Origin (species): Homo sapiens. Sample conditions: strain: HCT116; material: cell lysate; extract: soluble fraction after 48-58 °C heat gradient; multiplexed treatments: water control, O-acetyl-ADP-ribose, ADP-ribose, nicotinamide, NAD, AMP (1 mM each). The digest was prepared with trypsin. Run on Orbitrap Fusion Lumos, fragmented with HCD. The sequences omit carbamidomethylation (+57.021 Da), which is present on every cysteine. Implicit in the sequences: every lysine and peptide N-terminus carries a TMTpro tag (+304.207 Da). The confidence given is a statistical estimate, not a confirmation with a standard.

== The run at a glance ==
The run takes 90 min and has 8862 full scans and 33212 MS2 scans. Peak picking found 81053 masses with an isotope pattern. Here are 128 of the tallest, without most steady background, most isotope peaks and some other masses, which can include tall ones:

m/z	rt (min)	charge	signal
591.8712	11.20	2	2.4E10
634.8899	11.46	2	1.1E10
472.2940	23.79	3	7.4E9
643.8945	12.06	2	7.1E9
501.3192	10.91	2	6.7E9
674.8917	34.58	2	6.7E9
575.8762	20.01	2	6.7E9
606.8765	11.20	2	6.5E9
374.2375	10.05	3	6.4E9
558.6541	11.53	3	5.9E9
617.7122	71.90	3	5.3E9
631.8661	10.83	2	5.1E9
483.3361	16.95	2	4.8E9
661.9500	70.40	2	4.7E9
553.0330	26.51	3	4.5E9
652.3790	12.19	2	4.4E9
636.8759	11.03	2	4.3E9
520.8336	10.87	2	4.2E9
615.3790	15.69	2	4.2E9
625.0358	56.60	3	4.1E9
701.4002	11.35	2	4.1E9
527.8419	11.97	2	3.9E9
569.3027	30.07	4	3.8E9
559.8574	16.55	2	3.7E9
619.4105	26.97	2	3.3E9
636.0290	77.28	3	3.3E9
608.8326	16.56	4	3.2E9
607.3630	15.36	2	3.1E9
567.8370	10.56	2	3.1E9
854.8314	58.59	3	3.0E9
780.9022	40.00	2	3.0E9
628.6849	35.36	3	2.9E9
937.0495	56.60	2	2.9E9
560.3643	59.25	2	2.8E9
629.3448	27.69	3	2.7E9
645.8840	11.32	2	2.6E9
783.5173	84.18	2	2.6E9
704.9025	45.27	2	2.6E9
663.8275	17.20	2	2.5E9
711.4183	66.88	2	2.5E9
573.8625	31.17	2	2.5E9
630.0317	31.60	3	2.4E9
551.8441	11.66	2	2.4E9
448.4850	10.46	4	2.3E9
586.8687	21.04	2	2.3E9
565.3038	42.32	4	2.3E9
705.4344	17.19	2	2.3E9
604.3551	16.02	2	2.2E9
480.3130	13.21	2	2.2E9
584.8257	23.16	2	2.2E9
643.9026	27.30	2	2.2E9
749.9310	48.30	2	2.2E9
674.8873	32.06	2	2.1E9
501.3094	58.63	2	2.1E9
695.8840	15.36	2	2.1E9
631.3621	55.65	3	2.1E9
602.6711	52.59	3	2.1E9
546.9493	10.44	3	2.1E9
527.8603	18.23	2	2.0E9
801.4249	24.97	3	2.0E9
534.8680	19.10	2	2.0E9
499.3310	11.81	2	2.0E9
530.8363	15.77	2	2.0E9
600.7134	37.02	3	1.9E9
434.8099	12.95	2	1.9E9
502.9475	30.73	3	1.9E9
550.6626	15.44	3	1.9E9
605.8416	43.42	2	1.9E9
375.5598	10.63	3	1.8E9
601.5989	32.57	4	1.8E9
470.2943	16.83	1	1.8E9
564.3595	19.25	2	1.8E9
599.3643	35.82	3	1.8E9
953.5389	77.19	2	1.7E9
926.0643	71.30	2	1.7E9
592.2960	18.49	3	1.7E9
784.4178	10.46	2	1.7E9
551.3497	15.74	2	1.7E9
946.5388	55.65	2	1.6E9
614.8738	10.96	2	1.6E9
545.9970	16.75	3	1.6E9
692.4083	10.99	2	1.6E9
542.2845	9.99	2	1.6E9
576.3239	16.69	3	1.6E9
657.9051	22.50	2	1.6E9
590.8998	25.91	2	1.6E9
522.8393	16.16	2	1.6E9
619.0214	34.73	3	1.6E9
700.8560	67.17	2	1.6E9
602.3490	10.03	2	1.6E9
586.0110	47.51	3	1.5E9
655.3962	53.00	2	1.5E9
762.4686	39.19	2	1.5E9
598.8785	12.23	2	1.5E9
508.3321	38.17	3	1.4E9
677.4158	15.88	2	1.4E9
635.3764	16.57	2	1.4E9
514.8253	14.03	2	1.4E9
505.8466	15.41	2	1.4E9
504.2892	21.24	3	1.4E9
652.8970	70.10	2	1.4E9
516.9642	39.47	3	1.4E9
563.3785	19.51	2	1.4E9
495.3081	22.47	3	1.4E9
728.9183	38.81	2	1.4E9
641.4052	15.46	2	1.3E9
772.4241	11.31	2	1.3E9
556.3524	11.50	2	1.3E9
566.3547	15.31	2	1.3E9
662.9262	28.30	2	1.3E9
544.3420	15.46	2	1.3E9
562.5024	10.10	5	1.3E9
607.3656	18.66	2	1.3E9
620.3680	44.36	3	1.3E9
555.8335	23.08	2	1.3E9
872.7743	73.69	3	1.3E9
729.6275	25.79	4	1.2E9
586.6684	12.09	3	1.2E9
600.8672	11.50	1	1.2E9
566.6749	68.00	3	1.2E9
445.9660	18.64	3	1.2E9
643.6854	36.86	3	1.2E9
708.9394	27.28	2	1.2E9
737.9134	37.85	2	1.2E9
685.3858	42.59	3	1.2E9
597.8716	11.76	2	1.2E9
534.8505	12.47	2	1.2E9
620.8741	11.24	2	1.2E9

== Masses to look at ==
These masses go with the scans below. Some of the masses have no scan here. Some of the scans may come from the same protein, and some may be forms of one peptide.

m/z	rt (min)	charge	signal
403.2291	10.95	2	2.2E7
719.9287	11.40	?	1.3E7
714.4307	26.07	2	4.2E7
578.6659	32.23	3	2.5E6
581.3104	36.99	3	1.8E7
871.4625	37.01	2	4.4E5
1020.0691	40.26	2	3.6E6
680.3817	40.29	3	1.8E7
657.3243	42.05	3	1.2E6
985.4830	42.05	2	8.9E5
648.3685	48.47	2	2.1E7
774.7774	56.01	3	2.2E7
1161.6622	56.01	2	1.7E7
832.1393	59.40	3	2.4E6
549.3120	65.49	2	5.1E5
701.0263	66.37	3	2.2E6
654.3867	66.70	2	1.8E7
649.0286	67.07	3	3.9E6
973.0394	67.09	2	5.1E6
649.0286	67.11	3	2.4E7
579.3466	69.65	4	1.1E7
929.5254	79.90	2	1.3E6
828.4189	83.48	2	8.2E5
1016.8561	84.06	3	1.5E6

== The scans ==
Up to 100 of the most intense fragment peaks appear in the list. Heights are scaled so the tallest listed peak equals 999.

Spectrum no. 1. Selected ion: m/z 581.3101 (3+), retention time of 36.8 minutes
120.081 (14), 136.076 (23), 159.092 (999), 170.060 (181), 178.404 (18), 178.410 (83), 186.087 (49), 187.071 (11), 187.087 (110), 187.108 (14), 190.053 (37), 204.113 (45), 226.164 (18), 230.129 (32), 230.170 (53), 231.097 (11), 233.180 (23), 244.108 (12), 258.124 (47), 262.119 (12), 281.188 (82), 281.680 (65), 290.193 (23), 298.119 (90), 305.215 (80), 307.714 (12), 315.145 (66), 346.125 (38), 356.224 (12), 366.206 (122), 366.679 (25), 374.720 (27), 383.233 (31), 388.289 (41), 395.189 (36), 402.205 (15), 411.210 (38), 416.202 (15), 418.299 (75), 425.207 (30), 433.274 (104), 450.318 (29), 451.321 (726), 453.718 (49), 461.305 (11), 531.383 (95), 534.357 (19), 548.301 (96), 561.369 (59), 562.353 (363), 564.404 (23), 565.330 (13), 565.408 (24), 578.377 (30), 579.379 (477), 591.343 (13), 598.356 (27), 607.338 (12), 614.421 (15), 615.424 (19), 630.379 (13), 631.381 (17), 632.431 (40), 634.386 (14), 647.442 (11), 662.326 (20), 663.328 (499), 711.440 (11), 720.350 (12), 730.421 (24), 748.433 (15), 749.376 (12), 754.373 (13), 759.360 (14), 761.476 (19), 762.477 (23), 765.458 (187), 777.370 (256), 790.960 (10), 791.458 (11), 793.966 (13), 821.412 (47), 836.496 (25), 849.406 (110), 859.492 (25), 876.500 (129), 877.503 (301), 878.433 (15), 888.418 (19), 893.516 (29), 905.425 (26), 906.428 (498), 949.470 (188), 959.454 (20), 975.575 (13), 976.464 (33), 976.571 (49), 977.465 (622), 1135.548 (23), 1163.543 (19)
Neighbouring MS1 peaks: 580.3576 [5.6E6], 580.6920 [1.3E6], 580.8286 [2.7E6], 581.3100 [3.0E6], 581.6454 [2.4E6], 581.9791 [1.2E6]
Peak identities:
  451.321 y1 +K
  226.164 y1++
  579.379 y2 +Q
  290.193 y2++
  765.458 y3 +W
  383.233 y3++
  836.496 y4 +A
  893.516 y5 +G
  433.274 b1 +Q
  548.301 b2 +D
  663.328 b3 +D
  849.406 b4 +W
  906.428 b5 +G
  977.465 b6 +A
  1163.543 b7 +W
  561.369 y2-H2O
  562.353 y2-NH3
  281.680 y2-NH3++
  748.433 y3-NH3
  374.720 y3-NH3++
  888.418 b5-H2O
  959.454 b6-H2O
  821.412 a4
  878.433 a5
  949.470 a6
  1135.548 a7
  230.129 internal AW-CO
  244.108 internal WG
  258.124 internal AW
  315.145 internal WQ
  159.092 immonium W
  305.215 intact tag
ID: QDDWGAWQK
Confidence: 99%

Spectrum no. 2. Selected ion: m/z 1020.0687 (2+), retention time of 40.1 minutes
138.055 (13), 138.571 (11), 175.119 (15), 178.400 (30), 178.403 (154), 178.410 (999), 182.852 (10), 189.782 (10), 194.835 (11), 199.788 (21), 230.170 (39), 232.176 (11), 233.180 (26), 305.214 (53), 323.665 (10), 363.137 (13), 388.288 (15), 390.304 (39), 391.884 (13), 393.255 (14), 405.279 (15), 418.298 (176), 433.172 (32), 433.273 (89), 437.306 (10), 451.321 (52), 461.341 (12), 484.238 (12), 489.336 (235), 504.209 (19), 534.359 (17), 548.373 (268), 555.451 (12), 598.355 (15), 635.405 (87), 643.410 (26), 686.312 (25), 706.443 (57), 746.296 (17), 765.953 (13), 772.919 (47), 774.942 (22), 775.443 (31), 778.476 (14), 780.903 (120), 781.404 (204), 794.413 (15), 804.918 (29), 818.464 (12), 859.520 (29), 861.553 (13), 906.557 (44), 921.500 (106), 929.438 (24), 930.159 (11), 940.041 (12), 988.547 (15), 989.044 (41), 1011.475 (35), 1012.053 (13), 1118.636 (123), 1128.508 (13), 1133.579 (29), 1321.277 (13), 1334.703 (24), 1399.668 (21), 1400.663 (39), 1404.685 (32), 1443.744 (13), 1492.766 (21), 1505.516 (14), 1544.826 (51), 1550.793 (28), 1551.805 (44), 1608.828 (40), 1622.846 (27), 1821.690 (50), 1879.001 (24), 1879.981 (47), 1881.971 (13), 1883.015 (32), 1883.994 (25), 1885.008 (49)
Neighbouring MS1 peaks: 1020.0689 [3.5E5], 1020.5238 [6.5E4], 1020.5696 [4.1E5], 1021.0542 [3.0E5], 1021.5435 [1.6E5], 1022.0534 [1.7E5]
Peak identities:
  451.321 y1 +K
  548.373 y2 +P
  635.405 y3 +S
  706.443 y4 +A
  906.557 y6 +TV
  1118.636 y8 +PD
  1550.793 y12
  418.298 b1 +L
  489.336 b2 +A
  643.410 b4 +PG
  921.500 b6 +YD
  1133.579 b8 +PD
  390.304 a1
  461.341 a2
  433.172 internal PGYD
  484.238 internal PDTVA
  305.214 intact tag
  1551.805 y12 13C
ID: LAPGYDPDTVASPK
Confidence: 99%

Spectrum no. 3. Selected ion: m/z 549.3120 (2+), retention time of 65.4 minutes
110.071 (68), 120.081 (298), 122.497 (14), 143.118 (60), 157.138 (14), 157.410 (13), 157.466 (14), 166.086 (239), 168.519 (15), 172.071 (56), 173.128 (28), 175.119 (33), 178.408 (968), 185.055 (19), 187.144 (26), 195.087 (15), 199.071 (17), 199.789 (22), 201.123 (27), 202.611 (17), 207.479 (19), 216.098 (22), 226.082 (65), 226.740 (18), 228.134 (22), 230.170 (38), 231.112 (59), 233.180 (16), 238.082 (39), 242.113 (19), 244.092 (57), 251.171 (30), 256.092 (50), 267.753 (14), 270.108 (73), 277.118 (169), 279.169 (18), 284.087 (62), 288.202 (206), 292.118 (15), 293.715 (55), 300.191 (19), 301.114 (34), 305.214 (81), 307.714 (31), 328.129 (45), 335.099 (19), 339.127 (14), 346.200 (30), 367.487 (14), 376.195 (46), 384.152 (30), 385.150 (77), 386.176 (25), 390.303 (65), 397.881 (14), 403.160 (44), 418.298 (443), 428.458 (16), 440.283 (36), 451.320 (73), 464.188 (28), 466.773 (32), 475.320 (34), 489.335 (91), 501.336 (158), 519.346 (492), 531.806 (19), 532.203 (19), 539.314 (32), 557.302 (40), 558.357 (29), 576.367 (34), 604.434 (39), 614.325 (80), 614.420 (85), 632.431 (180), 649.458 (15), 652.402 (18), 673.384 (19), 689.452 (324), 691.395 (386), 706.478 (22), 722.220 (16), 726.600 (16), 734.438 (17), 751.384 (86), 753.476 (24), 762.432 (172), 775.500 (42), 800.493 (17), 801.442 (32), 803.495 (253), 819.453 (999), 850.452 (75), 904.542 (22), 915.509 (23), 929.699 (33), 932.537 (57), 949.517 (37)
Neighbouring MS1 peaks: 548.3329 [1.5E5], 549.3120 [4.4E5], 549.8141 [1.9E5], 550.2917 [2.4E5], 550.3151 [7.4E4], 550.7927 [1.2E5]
Peak identities:
  166.086 y1 +F
  279.169 y2 +I
  418.298 b1 +L
  489.335 b2 +A
  576.367 b3 +S
  691.395 b4 +D
  762.432 b5 +A
  819.453 b6 +G
  932.537 b7 +I
  558.357 b3-H2O
  673.384 b4-H2O
  801.442 b6-H2O
  390.303 a1
  734.438 a5
  904.542 a7
  244.092 internal DAG
  120.081 immonium F
  305.214 intact tag
ID: LASDAGIF
Confidence: 99%

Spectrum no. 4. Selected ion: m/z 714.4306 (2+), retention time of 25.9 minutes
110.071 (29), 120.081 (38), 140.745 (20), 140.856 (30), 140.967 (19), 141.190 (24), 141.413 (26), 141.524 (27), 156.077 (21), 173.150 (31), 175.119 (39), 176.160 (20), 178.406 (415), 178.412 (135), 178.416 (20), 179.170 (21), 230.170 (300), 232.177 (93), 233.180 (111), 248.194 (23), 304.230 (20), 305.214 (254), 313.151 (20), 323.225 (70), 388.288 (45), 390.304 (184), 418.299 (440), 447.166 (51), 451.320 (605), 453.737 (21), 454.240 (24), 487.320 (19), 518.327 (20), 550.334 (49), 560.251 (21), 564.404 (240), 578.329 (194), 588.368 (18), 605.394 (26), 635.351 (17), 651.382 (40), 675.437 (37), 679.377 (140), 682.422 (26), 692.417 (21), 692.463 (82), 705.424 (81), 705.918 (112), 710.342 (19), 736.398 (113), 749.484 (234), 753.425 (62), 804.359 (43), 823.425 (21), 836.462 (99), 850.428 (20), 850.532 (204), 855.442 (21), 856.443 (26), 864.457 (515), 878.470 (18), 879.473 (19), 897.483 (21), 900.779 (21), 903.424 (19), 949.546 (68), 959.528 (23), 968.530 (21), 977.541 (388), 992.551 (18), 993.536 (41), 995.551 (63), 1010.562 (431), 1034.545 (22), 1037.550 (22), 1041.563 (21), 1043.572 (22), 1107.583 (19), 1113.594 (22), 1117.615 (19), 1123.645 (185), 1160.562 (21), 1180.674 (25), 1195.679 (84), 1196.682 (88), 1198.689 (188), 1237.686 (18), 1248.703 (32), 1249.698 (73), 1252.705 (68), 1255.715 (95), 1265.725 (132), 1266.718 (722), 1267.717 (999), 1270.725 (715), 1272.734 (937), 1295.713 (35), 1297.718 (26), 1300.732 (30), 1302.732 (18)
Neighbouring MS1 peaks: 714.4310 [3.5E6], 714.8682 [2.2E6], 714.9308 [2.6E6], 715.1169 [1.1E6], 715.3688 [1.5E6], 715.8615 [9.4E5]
Peak identities:
  451.320 y1 +K
  564.404 y2 +I
  692.463 y3 +Q
  749.484 y4 +G
  850.532 y5 +T
  1010.562 y6 +C
  418.299 b1 +L
  578.329 b2 +C
  679.377 b3 +T
  736.398 b4 +G
  864.457 b5 +Q
  977.541 b6 +I
  675.437 y3-NH3
  992.551 y6-H2O
  993.536 y6-NH3
  959.528 b6-H2O
  390.304 a1
  550.334 a2
  651.382 a3
  836.462 a5
  949.546 a6
  705.424 parent-H2O++
  705.918 parent-NH3++
  447.166 internal CTGQ
  305.214 intact tag
ID: LCTGQIK
Confidence: 99%

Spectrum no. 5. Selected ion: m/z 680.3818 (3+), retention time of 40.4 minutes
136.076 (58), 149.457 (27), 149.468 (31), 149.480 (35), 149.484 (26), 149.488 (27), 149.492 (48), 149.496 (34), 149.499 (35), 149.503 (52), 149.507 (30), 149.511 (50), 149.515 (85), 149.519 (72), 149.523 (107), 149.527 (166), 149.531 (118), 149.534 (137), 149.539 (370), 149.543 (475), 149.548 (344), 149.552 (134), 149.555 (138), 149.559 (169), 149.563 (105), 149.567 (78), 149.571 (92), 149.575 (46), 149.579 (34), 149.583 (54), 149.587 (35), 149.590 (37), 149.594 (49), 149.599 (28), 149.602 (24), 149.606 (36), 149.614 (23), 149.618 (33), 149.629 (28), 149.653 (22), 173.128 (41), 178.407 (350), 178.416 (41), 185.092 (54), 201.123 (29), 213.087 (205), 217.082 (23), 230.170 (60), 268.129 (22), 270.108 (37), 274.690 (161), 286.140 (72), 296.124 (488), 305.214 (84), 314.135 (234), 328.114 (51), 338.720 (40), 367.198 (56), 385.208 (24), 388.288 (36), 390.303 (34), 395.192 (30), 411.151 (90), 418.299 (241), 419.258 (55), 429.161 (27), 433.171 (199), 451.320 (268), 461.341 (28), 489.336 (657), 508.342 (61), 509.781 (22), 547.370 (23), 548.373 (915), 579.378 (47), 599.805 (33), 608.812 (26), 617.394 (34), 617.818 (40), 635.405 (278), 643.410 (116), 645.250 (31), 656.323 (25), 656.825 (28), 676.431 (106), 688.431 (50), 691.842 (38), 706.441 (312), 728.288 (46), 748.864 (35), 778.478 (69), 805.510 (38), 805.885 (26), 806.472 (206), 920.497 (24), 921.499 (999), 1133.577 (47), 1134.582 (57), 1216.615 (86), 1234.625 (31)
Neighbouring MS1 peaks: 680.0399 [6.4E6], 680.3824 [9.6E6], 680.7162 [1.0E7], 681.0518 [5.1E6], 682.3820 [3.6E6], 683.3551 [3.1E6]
The same neutral mass as scan 2, in a different charge state and at about the same time. Recurring here: scan 2's b2, b4, b6, b8, y1, y2, y3 and y4.
Peak identities:
  451.320 y1 +K
  548.373 y2 +P
  274.690 y2++
  635.405 y3 +S
  706.441 y4 +A
  805.510 y5 +V
  418.299 b1 +L
  489.336 b2 +A
  643.410 b4 +PG
  806.472 b5 +Y
  921.499 b6 +D
  1133.577 b8 +PD
  1234.625 b9 +T
  617.394 y3-H2O
  688.431 y4-H2O
  1216.615 b9-H2O
  390.303 a1
  461.341 a2
  778.478 a5
  173.128 internal TV-CO
  185.092 internal SP
  201.123 internal TV
  213.087 internal DP
  217.082 internal DT
  296.124 internal PDT-H2O
  314.135 internal PDT
  328.114 internal DPD
  429.161 internal DPDT
  433.171 internal PGYD
  645.250 internal PGYDPD
  136.076 immonium Y
  305.214 intact tag
  1134.582 b8 13C
ID: LAPGYDPDTVASPK
Confidence: 99%

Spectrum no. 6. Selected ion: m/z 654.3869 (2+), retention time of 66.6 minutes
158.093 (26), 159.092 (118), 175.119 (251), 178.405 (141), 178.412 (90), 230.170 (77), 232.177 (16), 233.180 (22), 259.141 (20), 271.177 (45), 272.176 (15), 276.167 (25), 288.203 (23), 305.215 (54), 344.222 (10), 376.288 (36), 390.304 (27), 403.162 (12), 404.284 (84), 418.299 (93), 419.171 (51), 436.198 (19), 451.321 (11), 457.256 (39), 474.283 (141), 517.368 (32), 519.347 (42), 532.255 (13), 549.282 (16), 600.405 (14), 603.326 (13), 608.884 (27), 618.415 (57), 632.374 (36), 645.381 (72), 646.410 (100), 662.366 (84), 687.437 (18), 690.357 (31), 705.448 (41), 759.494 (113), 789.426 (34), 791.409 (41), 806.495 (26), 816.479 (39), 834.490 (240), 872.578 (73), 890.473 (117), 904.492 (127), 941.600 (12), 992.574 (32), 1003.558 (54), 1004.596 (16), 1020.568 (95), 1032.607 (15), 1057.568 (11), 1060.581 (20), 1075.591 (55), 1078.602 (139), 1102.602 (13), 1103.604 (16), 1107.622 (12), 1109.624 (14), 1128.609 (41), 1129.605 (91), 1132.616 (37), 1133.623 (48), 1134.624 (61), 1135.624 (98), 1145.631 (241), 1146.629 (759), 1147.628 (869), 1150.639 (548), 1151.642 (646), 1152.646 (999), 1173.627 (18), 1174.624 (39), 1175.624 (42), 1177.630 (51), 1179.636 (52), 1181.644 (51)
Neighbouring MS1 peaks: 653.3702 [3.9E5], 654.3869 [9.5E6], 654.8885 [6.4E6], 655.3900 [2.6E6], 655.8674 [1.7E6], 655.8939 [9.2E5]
Peak identities:
  175.119 y1 +R
  276.167 y2 +T
  436.198 y3 +C
  549.282 y4 +I
  662.366 y5 +L
  791.409 y6 +E
  904.492 y7 +L
  404.284 b1 +V
  517.368 b2 +L
  646.410 b3 +E
  759.494 b4 +L
  872.578 b5 +I
  1032.607 b6 +C
  158.093 y1-NH3
  259.141 y2-NH3
  419.171 y3-NH3
  532.255 y4-NH3
  376.288 a1
  618.415 a3
  645.381 parent-H2O++
  305.215 intact tag
ID: VLELICTR
Confidence: 98%
Looks chimeric with: LTVSEWLR (2+, m/z 654.39): y2 288.203, y3 474.283, b2 519.347, y4 603.326, y5 690.357, b4 705.448, y6 789.426, b5 834.490, y7 890.473, b6 1020.568

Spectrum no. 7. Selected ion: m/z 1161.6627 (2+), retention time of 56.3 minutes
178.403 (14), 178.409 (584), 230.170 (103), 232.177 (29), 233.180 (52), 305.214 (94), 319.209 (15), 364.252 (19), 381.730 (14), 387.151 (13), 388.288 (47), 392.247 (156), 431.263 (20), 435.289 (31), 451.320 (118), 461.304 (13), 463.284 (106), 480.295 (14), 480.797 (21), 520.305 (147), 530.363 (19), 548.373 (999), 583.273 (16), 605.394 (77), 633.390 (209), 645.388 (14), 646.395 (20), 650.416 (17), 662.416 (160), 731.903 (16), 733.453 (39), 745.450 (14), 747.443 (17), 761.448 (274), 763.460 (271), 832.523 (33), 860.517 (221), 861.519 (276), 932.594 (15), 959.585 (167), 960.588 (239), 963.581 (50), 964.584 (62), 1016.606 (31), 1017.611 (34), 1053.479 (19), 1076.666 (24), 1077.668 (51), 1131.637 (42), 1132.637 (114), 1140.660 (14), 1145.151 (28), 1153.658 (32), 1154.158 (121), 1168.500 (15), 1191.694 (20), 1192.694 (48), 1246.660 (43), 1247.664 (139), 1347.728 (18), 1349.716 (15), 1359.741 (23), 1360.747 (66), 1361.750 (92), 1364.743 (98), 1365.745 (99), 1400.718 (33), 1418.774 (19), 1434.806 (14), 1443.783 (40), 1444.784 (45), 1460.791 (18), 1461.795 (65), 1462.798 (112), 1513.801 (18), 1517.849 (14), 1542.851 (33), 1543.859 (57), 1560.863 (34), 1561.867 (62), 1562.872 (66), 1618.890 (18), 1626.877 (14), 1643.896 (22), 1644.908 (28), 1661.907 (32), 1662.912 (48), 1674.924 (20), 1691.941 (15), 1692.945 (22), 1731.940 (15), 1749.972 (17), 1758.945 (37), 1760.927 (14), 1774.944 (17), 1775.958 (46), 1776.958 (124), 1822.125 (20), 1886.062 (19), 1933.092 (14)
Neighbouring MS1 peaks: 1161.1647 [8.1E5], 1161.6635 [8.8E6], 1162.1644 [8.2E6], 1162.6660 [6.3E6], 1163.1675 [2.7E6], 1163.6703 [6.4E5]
Peak identities:
  451.320 y1 +K
  548.373 y2 +P
  662.416 y3 +N
  763.460 y4 +T
  963.581 y6 +TV
  1076.666 y7 +L
  1191.694 y8 +D
  1462.798 y11 +VGD
  731.903 y11++
  1561.867 y12 +V
  392.247 b1 +S
  463.284 b2 +A
  520.305 b3 +G
  633.390 b4 +I
  761.448 b5 +Q
  860.517 b6 +V
  959.585 b7 +V
  1016.606 b8 +G
  1131.637 b9 +D
  1246.660 b10 +D
  1359.741 b11 +L
  1460.791 b12 +T
  1774.944 b15 +VTN
  530.363 y2-H2O
  645.388 y3-NH3
  745.450 y4-H2O
  1444.784 y11-H2O
  1543.859 y12-H2O
  364.252 a1
  435.289 a2
  605.394 a4
  733.453 a5
  832.523 a6
  387.151 internal VGDD
  305.214 intact tag
  1017.611 b8 13C
  1562.872 y12 13C
ID: SAGIQVVGDDLTVTNPK
Confidence: 99%

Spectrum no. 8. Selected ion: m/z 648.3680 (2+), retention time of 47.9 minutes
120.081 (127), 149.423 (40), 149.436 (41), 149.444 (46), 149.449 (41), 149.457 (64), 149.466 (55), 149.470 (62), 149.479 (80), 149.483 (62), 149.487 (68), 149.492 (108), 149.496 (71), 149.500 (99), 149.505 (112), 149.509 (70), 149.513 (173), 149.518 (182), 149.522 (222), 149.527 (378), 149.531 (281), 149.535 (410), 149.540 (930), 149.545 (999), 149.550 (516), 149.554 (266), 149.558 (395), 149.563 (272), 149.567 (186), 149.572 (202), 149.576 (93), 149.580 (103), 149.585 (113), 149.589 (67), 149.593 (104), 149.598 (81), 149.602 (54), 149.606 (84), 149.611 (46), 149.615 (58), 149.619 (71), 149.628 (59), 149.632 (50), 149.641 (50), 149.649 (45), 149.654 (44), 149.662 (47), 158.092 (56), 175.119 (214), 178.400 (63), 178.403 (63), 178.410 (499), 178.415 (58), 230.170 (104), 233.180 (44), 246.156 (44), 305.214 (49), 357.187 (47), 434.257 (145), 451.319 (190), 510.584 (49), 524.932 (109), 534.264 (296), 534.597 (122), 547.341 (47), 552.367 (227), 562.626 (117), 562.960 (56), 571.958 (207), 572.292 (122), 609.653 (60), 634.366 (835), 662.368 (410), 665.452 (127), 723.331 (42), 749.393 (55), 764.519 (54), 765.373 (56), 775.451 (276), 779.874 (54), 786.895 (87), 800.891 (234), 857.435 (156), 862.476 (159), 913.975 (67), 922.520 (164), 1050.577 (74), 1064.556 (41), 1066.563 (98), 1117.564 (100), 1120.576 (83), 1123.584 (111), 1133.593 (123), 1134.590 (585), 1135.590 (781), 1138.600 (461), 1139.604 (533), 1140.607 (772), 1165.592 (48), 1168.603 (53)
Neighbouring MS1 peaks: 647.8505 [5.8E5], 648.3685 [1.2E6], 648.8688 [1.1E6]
Peak identities:
  175.119 y1 +R
  246.156 y2 +A
  634.366 y5 +LFQ
  749.393 y6 +D
  862.476 y7 +I
  434.257 b1 +E
  547.341 b2 +I
  662.368 b3 +D
  775.451 b4 +L
  922.520 b5 +F
  1050.577 b6 +Q
  158.092 y1-NH3
  357.187 y3-NH3
  120.081 immonium F
  305.214 intact tag
ID: EIDLFQAR
Confidence: 99%

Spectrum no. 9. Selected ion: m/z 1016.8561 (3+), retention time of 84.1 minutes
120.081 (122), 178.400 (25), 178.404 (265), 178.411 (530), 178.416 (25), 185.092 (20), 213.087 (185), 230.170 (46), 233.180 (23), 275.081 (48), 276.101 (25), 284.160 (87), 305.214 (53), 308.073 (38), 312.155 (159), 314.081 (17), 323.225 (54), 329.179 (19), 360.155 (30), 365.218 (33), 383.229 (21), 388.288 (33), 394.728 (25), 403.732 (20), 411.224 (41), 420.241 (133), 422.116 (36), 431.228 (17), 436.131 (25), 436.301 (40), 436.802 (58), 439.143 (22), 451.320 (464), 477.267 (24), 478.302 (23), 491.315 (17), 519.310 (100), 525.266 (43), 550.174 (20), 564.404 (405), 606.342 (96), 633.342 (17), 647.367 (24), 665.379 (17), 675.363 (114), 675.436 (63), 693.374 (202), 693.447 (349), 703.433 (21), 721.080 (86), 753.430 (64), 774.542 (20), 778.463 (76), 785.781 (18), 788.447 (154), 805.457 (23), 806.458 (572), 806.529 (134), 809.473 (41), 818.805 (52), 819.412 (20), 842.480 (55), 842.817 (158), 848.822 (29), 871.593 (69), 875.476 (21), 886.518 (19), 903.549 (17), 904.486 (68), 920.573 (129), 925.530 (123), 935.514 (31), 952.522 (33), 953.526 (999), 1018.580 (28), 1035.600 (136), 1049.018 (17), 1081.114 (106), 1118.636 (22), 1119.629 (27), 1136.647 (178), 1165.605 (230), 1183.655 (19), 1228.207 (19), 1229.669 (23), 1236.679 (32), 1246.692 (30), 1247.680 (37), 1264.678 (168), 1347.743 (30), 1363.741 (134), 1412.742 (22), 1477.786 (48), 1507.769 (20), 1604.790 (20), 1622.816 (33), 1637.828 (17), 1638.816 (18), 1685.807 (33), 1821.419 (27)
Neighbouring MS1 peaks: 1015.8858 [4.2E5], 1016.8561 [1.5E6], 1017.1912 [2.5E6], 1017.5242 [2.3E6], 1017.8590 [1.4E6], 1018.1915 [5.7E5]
Peak identities:
  451.320 y1 +K
  564.404 y2 +L
  693.447 y3 +E
  806.529 y4 +L
  920.573 y5 +N
  1035.600 y6 +D
  1136.647 y7 +T
  1685.807 y11
  420.241 b1 +D
  519.310 b2 +V
  606.342 b3 +S
  693.374 b4 +S
  806.458 b5 +L
  953.526 b6 +F
  1165.605 b8 +PD
  1264.678 b9 +V
  1363.741 b10 +V
  1477.786 b11 +N
  1637.828 b12 +C
  675.436 y3-H2O
  903.549 y5-NH3
  1018.580 y6-NH3
  1118.636 y7-H2O
  1119.629 y7-NH3
  1246.692 y8-H2O
  1247.680 y8-NH3
  1347.743 y9-CH4SO
  1507.769 y10-CH4SO
  675.363 b4-H2O
  788.447 b5-H2O
  935.514 b6-H2O
  491.315 a2
  665.379 a4
  778.463 a5
  925.530 a6
  1236.679 a9
  185.092 internal PD-CO
  213.087 internal PD
  275.081 internal NC
  276.101 internal M[+15.9949]Q
  308.073 internal CM[+15.9949]
  312.155 internal PDV
  360.155 internal FPD
  411.224 internal PDVV
  422.116 internal NCM[+15.9949]
  436.131 internal CM[+15.9949]Q
  525.266 internal PDVVN
  550.174 internal NCM[+15.9949]Q
  120.081 immonium F
  305.214 intact tag
ID: DVSSLFPDVVNCM[+15.9949]QTDNLELK
Confidence: 99%

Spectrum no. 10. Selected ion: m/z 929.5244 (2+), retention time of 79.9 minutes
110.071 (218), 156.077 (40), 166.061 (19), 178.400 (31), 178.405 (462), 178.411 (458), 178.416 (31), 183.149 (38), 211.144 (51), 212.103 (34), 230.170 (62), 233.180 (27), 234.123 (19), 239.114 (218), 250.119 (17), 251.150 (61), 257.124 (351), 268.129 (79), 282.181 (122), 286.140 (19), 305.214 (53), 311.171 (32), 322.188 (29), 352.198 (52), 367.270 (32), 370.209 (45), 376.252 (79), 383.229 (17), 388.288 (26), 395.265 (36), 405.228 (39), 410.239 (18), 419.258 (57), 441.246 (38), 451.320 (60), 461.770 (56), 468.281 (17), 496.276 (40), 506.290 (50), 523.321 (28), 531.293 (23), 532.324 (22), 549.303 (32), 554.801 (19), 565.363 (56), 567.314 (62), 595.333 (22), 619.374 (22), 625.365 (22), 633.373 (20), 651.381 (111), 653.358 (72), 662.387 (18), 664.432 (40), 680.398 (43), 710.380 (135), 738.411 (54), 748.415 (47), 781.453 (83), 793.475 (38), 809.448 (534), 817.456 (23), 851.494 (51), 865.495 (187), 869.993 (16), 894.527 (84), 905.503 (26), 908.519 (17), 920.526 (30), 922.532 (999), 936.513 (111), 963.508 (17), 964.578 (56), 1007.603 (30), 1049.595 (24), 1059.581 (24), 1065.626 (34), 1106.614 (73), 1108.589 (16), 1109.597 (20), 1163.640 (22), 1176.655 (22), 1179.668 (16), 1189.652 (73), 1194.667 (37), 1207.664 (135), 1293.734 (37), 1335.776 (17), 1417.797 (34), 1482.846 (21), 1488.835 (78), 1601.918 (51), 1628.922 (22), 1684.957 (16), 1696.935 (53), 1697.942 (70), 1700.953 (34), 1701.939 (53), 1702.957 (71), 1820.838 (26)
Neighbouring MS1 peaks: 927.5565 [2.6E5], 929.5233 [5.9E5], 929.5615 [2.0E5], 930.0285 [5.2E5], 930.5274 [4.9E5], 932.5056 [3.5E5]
Peak identities:
  257.124 y2 +HT
  370.209 y3 +I
  441.246 y4 +A
  651.381 y6 +PL
  936.513 y9 +PST
  1049.595 y10 +I
  419.258 b1 +N
  506.290 b2 +S
  653.358 b3 +F
  710.380 b4 +G
  809.448 b5 +V
  922.532 b6 +I
  1106.614 b8 +PS
  1207.664 b9 +T
  1417.797 b11 +PL
  1488.835 b12 +A
  1601.918 b13 +I
  869.993 b14++ +H
  239.114 y2-H2O
  352.198 y3-H2O
  633.373 y6-H2O
  905.503 b6-NH3
  1189.652 b9-H2O
  625.365 a3
  781.453 a5
  1179.668 a9
  920.526 parent-H2O++
  183.149 internal IP-CO
  211.144 internal IP
  251.150 internal IH
  268.129 internal PST-H2O
  282.181 internal PLA
  286.140 internal PST
  322.188 internal AIH
  383.229 internal TPLA
  395.265 internal PLAI
  496.276 internal PSTPL
  532.324 internal PLAIH
  567.314 internal PSTPLA
  110.071 immonium H
  305.214 intact tag
ID: NSFGVIPSTPLAIHT
Confidence: 99%

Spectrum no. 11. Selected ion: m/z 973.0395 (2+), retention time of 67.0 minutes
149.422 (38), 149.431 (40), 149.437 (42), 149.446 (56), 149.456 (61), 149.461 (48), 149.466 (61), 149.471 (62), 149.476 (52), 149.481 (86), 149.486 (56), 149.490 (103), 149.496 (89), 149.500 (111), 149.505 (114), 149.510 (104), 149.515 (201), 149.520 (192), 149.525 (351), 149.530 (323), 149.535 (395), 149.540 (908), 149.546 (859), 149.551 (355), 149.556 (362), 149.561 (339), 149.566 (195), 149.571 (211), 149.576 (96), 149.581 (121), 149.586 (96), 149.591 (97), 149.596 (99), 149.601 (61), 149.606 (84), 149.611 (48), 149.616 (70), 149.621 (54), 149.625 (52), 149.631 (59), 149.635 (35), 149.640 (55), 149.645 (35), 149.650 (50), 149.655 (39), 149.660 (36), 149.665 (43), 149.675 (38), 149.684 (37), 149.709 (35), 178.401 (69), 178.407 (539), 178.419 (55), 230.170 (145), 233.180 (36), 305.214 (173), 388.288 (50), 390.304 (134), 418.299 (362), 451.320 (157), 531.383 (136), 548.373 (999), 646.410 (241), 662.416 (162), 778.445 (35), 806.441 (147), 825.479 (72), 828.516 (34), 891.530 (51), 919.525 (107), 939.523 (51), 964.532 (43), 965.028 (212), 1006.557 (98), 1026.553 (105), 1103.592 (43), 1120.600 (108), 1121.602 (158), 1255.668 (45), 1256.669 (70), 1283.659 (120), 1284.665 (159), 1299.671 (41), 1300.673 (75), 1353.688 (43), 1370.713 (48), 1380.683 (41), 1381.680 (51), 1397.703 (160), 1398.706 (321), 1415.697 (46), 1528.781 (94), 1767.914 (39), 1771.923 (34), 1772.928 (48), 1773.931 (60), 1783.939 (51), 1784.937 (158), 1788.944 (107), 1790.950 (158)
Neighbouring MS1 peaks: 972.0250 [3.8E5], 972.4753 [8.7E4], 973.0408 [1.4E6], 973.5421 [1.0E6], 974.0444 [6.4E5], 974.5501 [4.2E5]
Peak identities:
  451.320 y1 +K
  548.373 y2 +P
  662.416 y3 +N
  825.479 y4 +Y
  939.523 y5 +N
  1026.553 y6 +S
  1299.671 y8 +CL
  418.299 b1 +I
  531.383 b2 +L
  646.410 b3 +D
  806.441 b4 +C
  919.525 b5 +L
  1006.557 b6 +S
  1120.600 b7 +N
  1283.659 b8 +Y
  1397.703 b9 +N
  1380.683 b9-NH3
  390.304 a1
  778.445 a4
  891.530 a5
  1255.668 a8
  964.532 parent-NH3++
  305.214 intact tag
  1284.665 b8 13C
  1381.680 b9-NH3 13C
ID: ILDCLSNYNPK
Confidence: 99%

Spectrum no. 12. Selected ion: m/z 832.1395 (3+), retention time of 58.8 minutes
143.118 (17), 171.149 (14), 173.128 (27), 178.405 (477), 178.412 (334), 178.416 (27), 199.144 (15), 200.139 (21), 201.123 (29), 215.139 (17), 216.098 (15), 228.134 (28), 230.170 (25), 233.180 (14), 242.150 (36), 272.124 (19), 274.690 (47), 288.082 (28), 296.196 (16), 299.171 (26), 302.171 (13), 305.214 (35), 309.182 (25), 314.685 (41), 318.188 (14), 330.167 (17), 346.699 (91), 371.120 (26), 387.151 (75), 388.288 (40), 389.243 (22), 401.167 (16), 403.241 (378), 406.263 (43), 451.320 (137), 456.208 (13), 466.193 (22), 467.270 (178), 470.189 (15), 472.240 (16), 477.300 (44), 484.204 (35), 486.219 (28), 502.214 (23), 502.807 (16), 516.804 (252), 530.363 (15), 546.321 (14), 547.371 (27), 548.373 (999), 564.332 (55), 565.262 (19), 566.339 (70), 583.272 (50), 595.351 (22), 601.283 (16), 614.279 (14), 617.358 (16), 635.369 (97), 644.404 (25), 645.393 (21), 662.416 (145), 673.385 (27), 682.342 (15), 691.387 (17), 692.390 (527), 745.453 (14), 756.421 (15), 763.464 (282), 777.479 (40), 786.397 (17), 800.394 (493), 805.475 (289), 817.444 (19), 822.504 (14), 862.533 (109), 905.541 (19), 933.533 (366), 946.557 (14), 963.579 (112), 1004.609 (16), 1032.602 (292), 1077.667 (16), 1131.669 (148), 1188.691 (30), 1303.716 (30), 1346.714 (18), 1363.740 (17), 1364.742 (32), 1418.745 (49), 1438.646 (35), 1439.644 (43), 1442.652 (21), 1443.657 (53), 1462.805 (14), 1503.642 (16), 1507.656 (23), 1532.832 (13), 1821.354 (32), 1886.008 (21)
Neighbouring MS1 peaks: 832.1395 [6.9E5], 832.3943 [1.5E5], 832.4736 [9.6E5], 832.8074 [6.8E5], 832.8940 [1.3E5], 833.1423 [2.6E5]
Compared with scan 7, this peptide measures about 172.09 Da heavier. The peaks in common include scan 7's y1, y2, y3, y4, y6 and y11. Shifted by that mass: scan 7's b1 to 564.332 (b3 here), b2 to 635.369 (b4 here), b3 to 692.390 (b5 here), b4 to 805.475 (b6 here), b5 to 933.533 (b7 here).
Peak identities:
  451.320 y1 +K
  548.373 y2 +P
  274.690 y2++
  662.416 y3 +N
  763.464 y4 +T
  862.533 y5 +V
  963.579 y6 +T
  1363.740 y10
  1462.805 y11 +V
  406.263 b1 +T
  477.300 b2 +A
  564.332 b3 +S
  635.369 b4 +A
  692.390 b5 +G
  805.475 b6 +I
  933.533 b7 +Q
  1032.602 b8 +V
  1131.669 b9 +V
  1188.691 b10 +G
  1303.716 b11 +D
  1418.745 b12 +D
  530.363 y2-H2O
  644.404 y3-H2O
  645.393 y3-NH3
  745.453 y4-H2O
  946.557 y6-NH3
  1346.714 y10-NH3
  546.321 b3-H2O
  617.358 b4-H2O
  777.479 a6
  905.541 a7
  1004.609 a8
  171.149 internal VV-CO
  173.128 internal TV-CO
  199.144 internal VV
  200.139 internal QV-CO
  201.123 internal TV
  215.139 internal LT
  216.098 internal TN
  228.134 internal QV
  242.150 internal IQ
  272.124 internal VGD
  288.082 internal GDD
  299.171 internal GIQ
  302.171 internal TVT
  330.167 internal DLT
  387.151 internal VGDD
  401.167 internal GDDL
  305.214 intact tag
ID: TASAGIQVVGDDLTVTNPK
Confidence: 99%

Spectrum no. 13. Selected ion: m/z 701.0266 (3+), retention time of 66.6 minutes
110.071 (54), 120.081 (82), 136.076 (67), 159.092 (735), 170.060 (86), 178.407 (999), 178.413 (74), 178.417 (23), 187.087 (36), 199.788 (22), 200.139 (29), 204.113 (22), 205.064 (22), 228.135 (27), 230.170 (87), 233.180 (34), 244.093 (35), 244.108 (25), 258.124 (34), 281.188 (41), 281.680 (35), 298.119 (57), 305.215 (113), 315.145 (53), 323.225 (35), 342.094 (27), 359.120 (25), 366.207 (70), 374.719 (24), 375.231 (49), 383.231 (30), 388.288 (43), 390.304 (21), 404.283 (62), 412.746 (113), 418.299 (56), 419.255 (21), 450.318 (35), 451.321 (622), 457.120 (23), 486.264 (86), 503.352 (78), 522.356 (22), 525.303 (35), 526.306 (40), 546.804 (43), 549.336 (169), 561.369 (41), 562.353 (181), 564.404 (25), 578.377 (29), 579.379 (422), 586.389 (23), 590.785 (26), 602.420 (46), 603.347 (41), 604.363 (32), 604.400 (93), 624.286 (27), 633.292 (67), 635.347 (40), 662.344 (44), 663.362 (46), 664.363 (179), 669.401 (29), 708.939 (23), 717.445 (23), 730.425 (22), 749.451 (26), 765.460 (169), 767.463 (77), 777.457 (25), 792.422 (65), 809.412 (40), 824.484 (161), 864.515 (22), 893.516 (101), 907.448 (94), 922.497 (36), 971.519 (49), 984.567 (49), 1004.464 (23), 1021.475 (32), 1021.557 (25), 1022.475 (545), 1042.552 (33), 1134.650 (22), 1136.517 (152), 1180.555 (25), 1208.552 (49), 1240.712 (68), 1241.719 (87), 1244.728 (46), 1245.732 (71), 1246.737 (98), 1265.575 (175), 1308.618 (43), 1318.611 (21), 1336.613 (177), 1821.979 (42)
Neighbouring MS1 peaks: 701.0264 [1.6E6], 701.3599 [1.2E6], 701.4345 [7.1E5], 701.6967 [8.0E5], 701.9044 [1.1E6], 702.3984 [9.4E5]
Relative to scan 1, the neutral mass is about 359.15 Da heavier. Recurring here: that scan's y1, y2, y3, y3++ and y5. Moved by the same mass: that scan's b1 to 792.422 (b4 here), b2 to 907.448 (b5 here), b3 to 1022.475 (b6 here), b4 to 1208.552 (b7 here), b5 to 1265.575 (b8 here).
Peak identities:
  451.321 y1 +K
  579.379 y2 +Q
  765.460 y3 +W
  383.231 y3++
  893.516 y5 +GA
  549.336 b2 +PF
  664.363 b3 +D
  792.422 b4 +Q
  907.448 b5 +D
  1022.475 b6 +D
  1208.552 b7 +W
  1265.575 b8 +G
  1336.613 b9 +A
  561.369 y2-H2O
  562.353 y2-NH3
  281.680 y2-NH3++
  374.719 y3-NH3++
  1004.464 b6-H2O
  1318.611 b9-H2O
  1180.555 a7
  1308.618 a9
  244.093 internal DQ
  244.108 internal WG
  258.124 internal AW
  315.145 internal WQ
  359.120 internal DQD
  120.081 immonium F
  159.092 immonium W
  305.215 intact tag
ID: PFDQDDWGAWQK
Confidence: 99%

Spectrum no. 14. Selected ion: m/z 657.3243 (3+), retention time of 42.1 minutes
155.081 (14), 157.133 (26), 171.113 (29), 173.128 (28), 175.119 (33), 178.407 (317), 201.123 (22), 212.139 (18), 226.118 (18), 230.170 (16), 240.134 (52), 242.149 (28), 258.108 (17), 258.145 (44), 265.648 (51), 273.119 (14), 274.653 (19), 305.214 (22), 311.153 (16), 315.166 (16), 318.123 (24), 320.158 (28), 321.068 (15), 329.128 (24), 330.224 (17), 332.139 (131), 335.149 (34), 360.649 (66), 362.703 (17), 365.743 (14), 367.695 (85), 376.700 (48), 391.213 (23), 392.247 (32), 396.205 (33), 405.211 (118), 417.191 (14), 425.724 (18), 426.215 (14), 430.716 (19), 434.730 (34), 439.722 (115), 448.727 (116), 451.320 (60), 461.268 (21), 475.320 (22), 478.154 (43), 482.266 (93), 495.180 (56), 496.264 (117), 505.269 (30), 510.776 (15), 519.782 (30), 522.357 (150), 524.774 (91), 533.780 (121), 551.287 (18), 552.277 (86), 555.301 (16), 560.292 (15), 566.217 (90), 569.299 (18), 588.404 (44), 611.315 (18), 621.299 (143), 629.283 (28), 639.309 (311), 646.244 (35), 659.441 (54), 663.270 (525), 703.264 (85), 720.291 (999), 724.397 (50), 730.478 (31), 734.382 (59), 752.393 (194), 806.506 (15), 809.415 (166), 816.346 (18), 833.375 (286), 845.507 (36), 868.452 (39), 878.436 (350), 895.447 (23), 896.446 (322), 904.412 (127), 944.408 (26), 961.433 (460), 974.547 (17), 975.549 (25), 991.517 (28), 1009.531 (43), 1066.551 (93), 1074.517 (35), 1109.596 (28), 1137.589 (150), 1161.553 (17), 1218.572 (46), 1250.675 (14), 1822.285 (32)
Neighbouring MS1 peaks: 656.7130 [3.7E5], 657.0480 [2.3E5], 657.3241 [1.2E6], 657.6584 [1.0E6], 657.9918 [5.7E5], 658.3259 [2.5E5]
Peak identities:
  175.119 y1 +R
  335.149 y2 +C
  495.180 y3 +C
  566.217 y4 +A
  663.270 y5 +P
  332.139 y5++
  720.291 y6 +G
  360.649 y6++
  833.375 y7 +L
  417.191 y7++
  904.412 y8 +A
  961.433 y9 +G
  1074.517 y10 +L
  1161.553 y11 +S
  1218.572 y12 +G
  392.247 b1 +S
  552.277 b2 +C
  639.309 b3 +S
  752.393 b4 +L
  809.415 b5 +G
  896.446 b6 +S
  1009.531 b7 +L
  1066.551 b8 +G
  1137.589 b9 +A
  1250.675 b10 +L
  318.123 y2-NH3
  478.154 y3-NH3
  646.244 y5-NH3
  703.264 y6-NH3
  816.346 y7-NH3
  944.408 y9-NH3
  621.299 b3-H2O
  734.382 b4-H2O
  878.436 b6-H2O
  991.517 b7-H2O
  611.315 a3
  724.397 a4
  868.452 a6
  1109.596 a9
  155.081 internal GP
  171.113 internal LG
  173.128 internal SL-CO
  201.123 internal SL
  226.118 internal GPA
  240.134 internal SLG-H2O
  242.149 internal LGA
  258.145 internal SLG
  315.166 internal GSLG
  321.068 internal CC
  329.128 internal PAC
  305.214 intact tag
ID: SCSLGSLGALGPACCR
Confidence: 99%

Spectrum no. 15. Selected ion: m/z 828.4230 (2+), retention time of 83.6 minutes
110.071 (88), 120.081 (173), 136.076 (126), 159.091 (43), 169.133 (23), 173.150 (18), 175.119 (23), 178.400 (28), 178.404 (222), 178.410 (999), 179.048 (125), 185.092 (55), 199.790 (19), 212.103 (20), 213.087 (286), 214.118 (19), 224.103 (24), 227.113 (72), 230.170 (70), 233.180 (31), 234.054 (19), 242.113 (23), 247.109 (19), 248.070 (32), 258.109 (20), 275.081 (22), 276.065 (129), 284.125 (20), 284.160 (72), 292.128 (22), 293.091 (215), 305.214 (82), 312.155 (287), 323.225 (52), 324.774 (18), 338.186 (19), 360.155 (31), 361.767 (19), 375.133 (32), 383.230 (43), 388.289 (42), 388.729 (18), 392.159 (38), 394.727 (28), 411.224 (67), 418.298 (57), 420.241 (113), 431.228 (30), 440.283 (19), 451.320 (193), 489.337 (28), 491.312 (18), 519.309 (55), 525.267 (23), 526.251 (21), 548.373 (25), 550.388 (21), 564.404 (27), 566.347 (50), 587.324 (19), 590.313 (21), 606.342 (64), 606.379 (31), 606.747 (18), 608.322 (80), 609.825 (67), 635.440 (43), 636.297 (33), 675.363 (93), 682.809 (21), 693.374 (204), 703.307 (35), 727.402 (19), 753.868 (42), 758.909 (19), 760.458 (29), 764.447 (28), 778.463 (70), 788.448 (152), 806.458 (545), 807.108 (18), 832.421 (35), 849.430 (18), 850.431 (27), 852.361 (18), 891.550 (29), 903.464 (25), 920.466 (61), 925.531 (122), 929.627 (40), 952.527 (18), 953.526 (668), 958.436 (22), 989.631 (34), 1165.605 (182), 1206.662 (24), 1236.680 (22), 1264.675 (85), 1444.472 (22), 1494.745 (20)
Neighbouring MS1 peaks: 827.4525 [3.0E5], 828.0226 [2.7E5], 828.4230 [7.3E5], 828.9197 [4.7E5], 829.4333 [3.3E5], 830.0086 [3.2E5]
Relative to scan 9, the neutral mass is about 1392.72 Da lighter. Recurring here: scan 9's b1, b2, b3, b4, b5, b6, b8 and b9. Shifted by that mass: that scan's y11 to 293.091 (y2 here).
Peak identities:
  179.048 y1 +C
  293.091 y2 +N
  392.159 y3 +V
  703.307 y6 +PDV
  420.241 b1 +D
  519.309 b2 +V
  606.342 b3 +S
  693.374 b4 +S
  806.458 b5 +L
  953.526 b6 +F
  1165.605 b8 +PD
  1264.675 b9 +V
  275.081 y2-H2O
  276.065 y2-NH3
  375.133 y3-NH3
  675.363 b4-H2O
  788.448 b5-H2O
  491.312 a2
  778.463 a5
  925.531 a6
  1236.680 a9
  312.155 internal PDV
  360.155 internal FPD
  411.224 internal PDVV
  525.267 internal PDVVN
  120.081 immonium F
  305.214 intact tag
ID: DVSSLFPDVVNC
Confidence: 90%

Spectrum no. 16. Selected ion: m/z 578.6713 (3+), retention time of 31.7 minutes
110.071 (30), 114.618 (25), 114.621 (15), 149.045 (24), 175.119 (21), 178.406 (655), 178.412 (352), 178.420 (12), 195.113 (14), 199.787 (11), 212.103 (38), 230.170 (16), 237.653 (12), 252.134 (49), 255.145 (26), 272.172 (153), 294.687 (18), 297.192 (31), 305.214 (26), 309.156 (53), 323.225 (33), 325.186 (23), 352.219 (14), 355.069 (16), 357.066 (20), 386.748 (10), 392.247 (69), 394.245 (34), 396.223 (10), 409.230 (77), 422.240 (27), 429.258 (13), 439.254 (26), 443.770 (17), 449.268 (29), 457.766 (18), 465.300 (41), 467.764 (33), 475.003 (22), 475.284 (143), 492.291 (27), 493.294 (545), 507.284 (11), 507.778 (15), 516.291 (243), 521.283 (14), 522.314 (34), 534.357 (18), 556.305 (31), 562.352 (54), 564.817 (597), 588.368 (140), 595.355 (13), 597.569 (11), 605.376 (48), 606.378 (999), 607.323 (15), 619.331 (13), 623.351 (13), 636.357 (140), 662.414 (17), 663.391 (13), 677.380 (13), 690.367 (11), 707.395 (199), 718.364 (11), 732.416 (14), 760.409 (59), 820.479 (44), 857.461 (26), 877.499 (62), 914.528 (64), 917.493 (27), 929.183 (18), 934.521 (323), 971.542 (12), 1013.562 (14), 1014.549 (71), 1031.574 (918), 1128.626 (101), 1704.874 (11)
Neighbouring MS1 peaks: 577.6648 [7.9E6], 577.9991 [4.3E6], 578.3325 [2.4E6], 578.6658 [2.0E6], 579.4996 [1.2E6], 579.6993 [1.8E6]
Peak identities:
  175.119 y1 +R
  272.172 y2 +P
  409.230 y3 +H
  522.314 y4 +L
  636.357 y5 +N
  707.395 y6 +A
  820.479 y7 +L
  877.499 y8 +G
  439.254 y8++
  934.521 y9 +G
  467.764 y9++
  1031.574 y10 +P
  516.291 y10++
  1128.626 y11 +P
  564.817 y11++
  392.247 b1 +S
  493.294 b2 +T
  606.378 b3 +L
  914.528 b7
  255.145 y2-NH3
  619.331 y5-NH3
  690.367 y6-NH3
  917.493 y9-NH3
  1014.549 y10-NH3
  507.778 y10-NH3++
  556.305 y11-NH3++
  475.284 b2-H2O
  588.368 b3-H2O
  465.300 a2
  195.113 internal PP
  212.103 internal PGG
  252.134 internal PPG
  309.156 internal PPGG
  325.186 internal PGGL
  396.223 internal PGGLA
  422.240 internal PPGGL
  110.071 immonium H
  305.214 intact tag
ID: STLPPGGLANLHPR
Confidence: 99%

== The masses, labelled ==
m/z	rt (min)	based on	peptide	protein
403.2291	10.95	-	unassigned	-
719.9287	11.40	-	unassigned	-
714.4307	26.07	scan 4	LCTGQIK	ENO1 (or a close relative)
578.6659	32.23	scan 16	STLPPGGLANLHPR	HECTD1
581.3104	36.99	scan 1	QDDWGAWQK	ENO1
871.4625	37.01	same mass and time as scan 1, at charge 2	QDDWGAWQK	ENO1
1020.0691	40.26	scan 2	LAPGYDPDTVASPK	HECTD1
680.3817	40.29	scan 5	LAPGYDPDTVASPK	HECTD1
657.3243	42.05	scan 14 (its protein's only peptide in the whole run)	SCSLGSLGALGPACCR	TARBP2 (rests on one peptide)
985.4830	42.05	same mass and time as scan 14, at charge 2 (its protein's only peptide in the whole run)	SCSLGSLGALGPACCR	TARBP2 (rests on one peptide)
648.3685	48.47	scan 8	EIDLFQAR	TAB2
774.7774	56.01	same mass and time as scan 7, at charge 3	SAGIQVVGDDLTVTNPK	ENO1
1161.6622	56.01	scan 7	SAGIQVVGDDLTVTNPK	ENO1
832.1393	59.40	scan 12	TASAGIQVVGDDLTVTNPK	ENO1
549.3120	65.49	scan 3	LASDAGIF	SH3GLB2
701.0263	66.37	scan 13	PFDQDDWGAWQK	ENO1
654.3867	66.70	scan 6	VLELICTR	HECTD1
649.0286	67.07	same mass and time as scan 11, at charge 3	ILDCLSNYNPK	AP2B1
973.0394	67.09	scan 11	ILDCLSNYNPK	AP2B1
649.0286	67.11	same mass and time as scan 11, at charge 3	ILDCLSNYNPK	AP2B1
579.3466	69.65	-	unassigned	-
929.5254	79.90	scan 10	NSFGVIPSTPLAIHT	AP2B1
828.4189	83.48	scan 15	DVSSLFPDVVNC	AP2B1
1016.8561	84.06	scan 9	DVSSLFPDVVNCM[+15.9949]QTDNLELK	AP2B1

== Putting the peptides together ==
- Scans 1, 4, 7, 12 and 13: 5 peptides of Alpha-enolase (ENO1, P06733). These scans cover residues 295-306, 308-326 and 388-394 of its 434 residues. 1 of the peptides could also come from a close relative.
- Scans 2, 5, 6 and 16: 3 peptides of E3 ubiquitin-protein ligase HECTD1 (HECTD1, Q9ULT8). These scans cover residues 126-133, 1334-1347 and 2546-2559 of its 2610 residues.
- Scans 9, 10, 11 and 15: 4 peptides of AP-2 complex subunit beta (AP2B1, P63010). These scans cover residues 46-66, 222-232 and 760-774 of its 937 residues.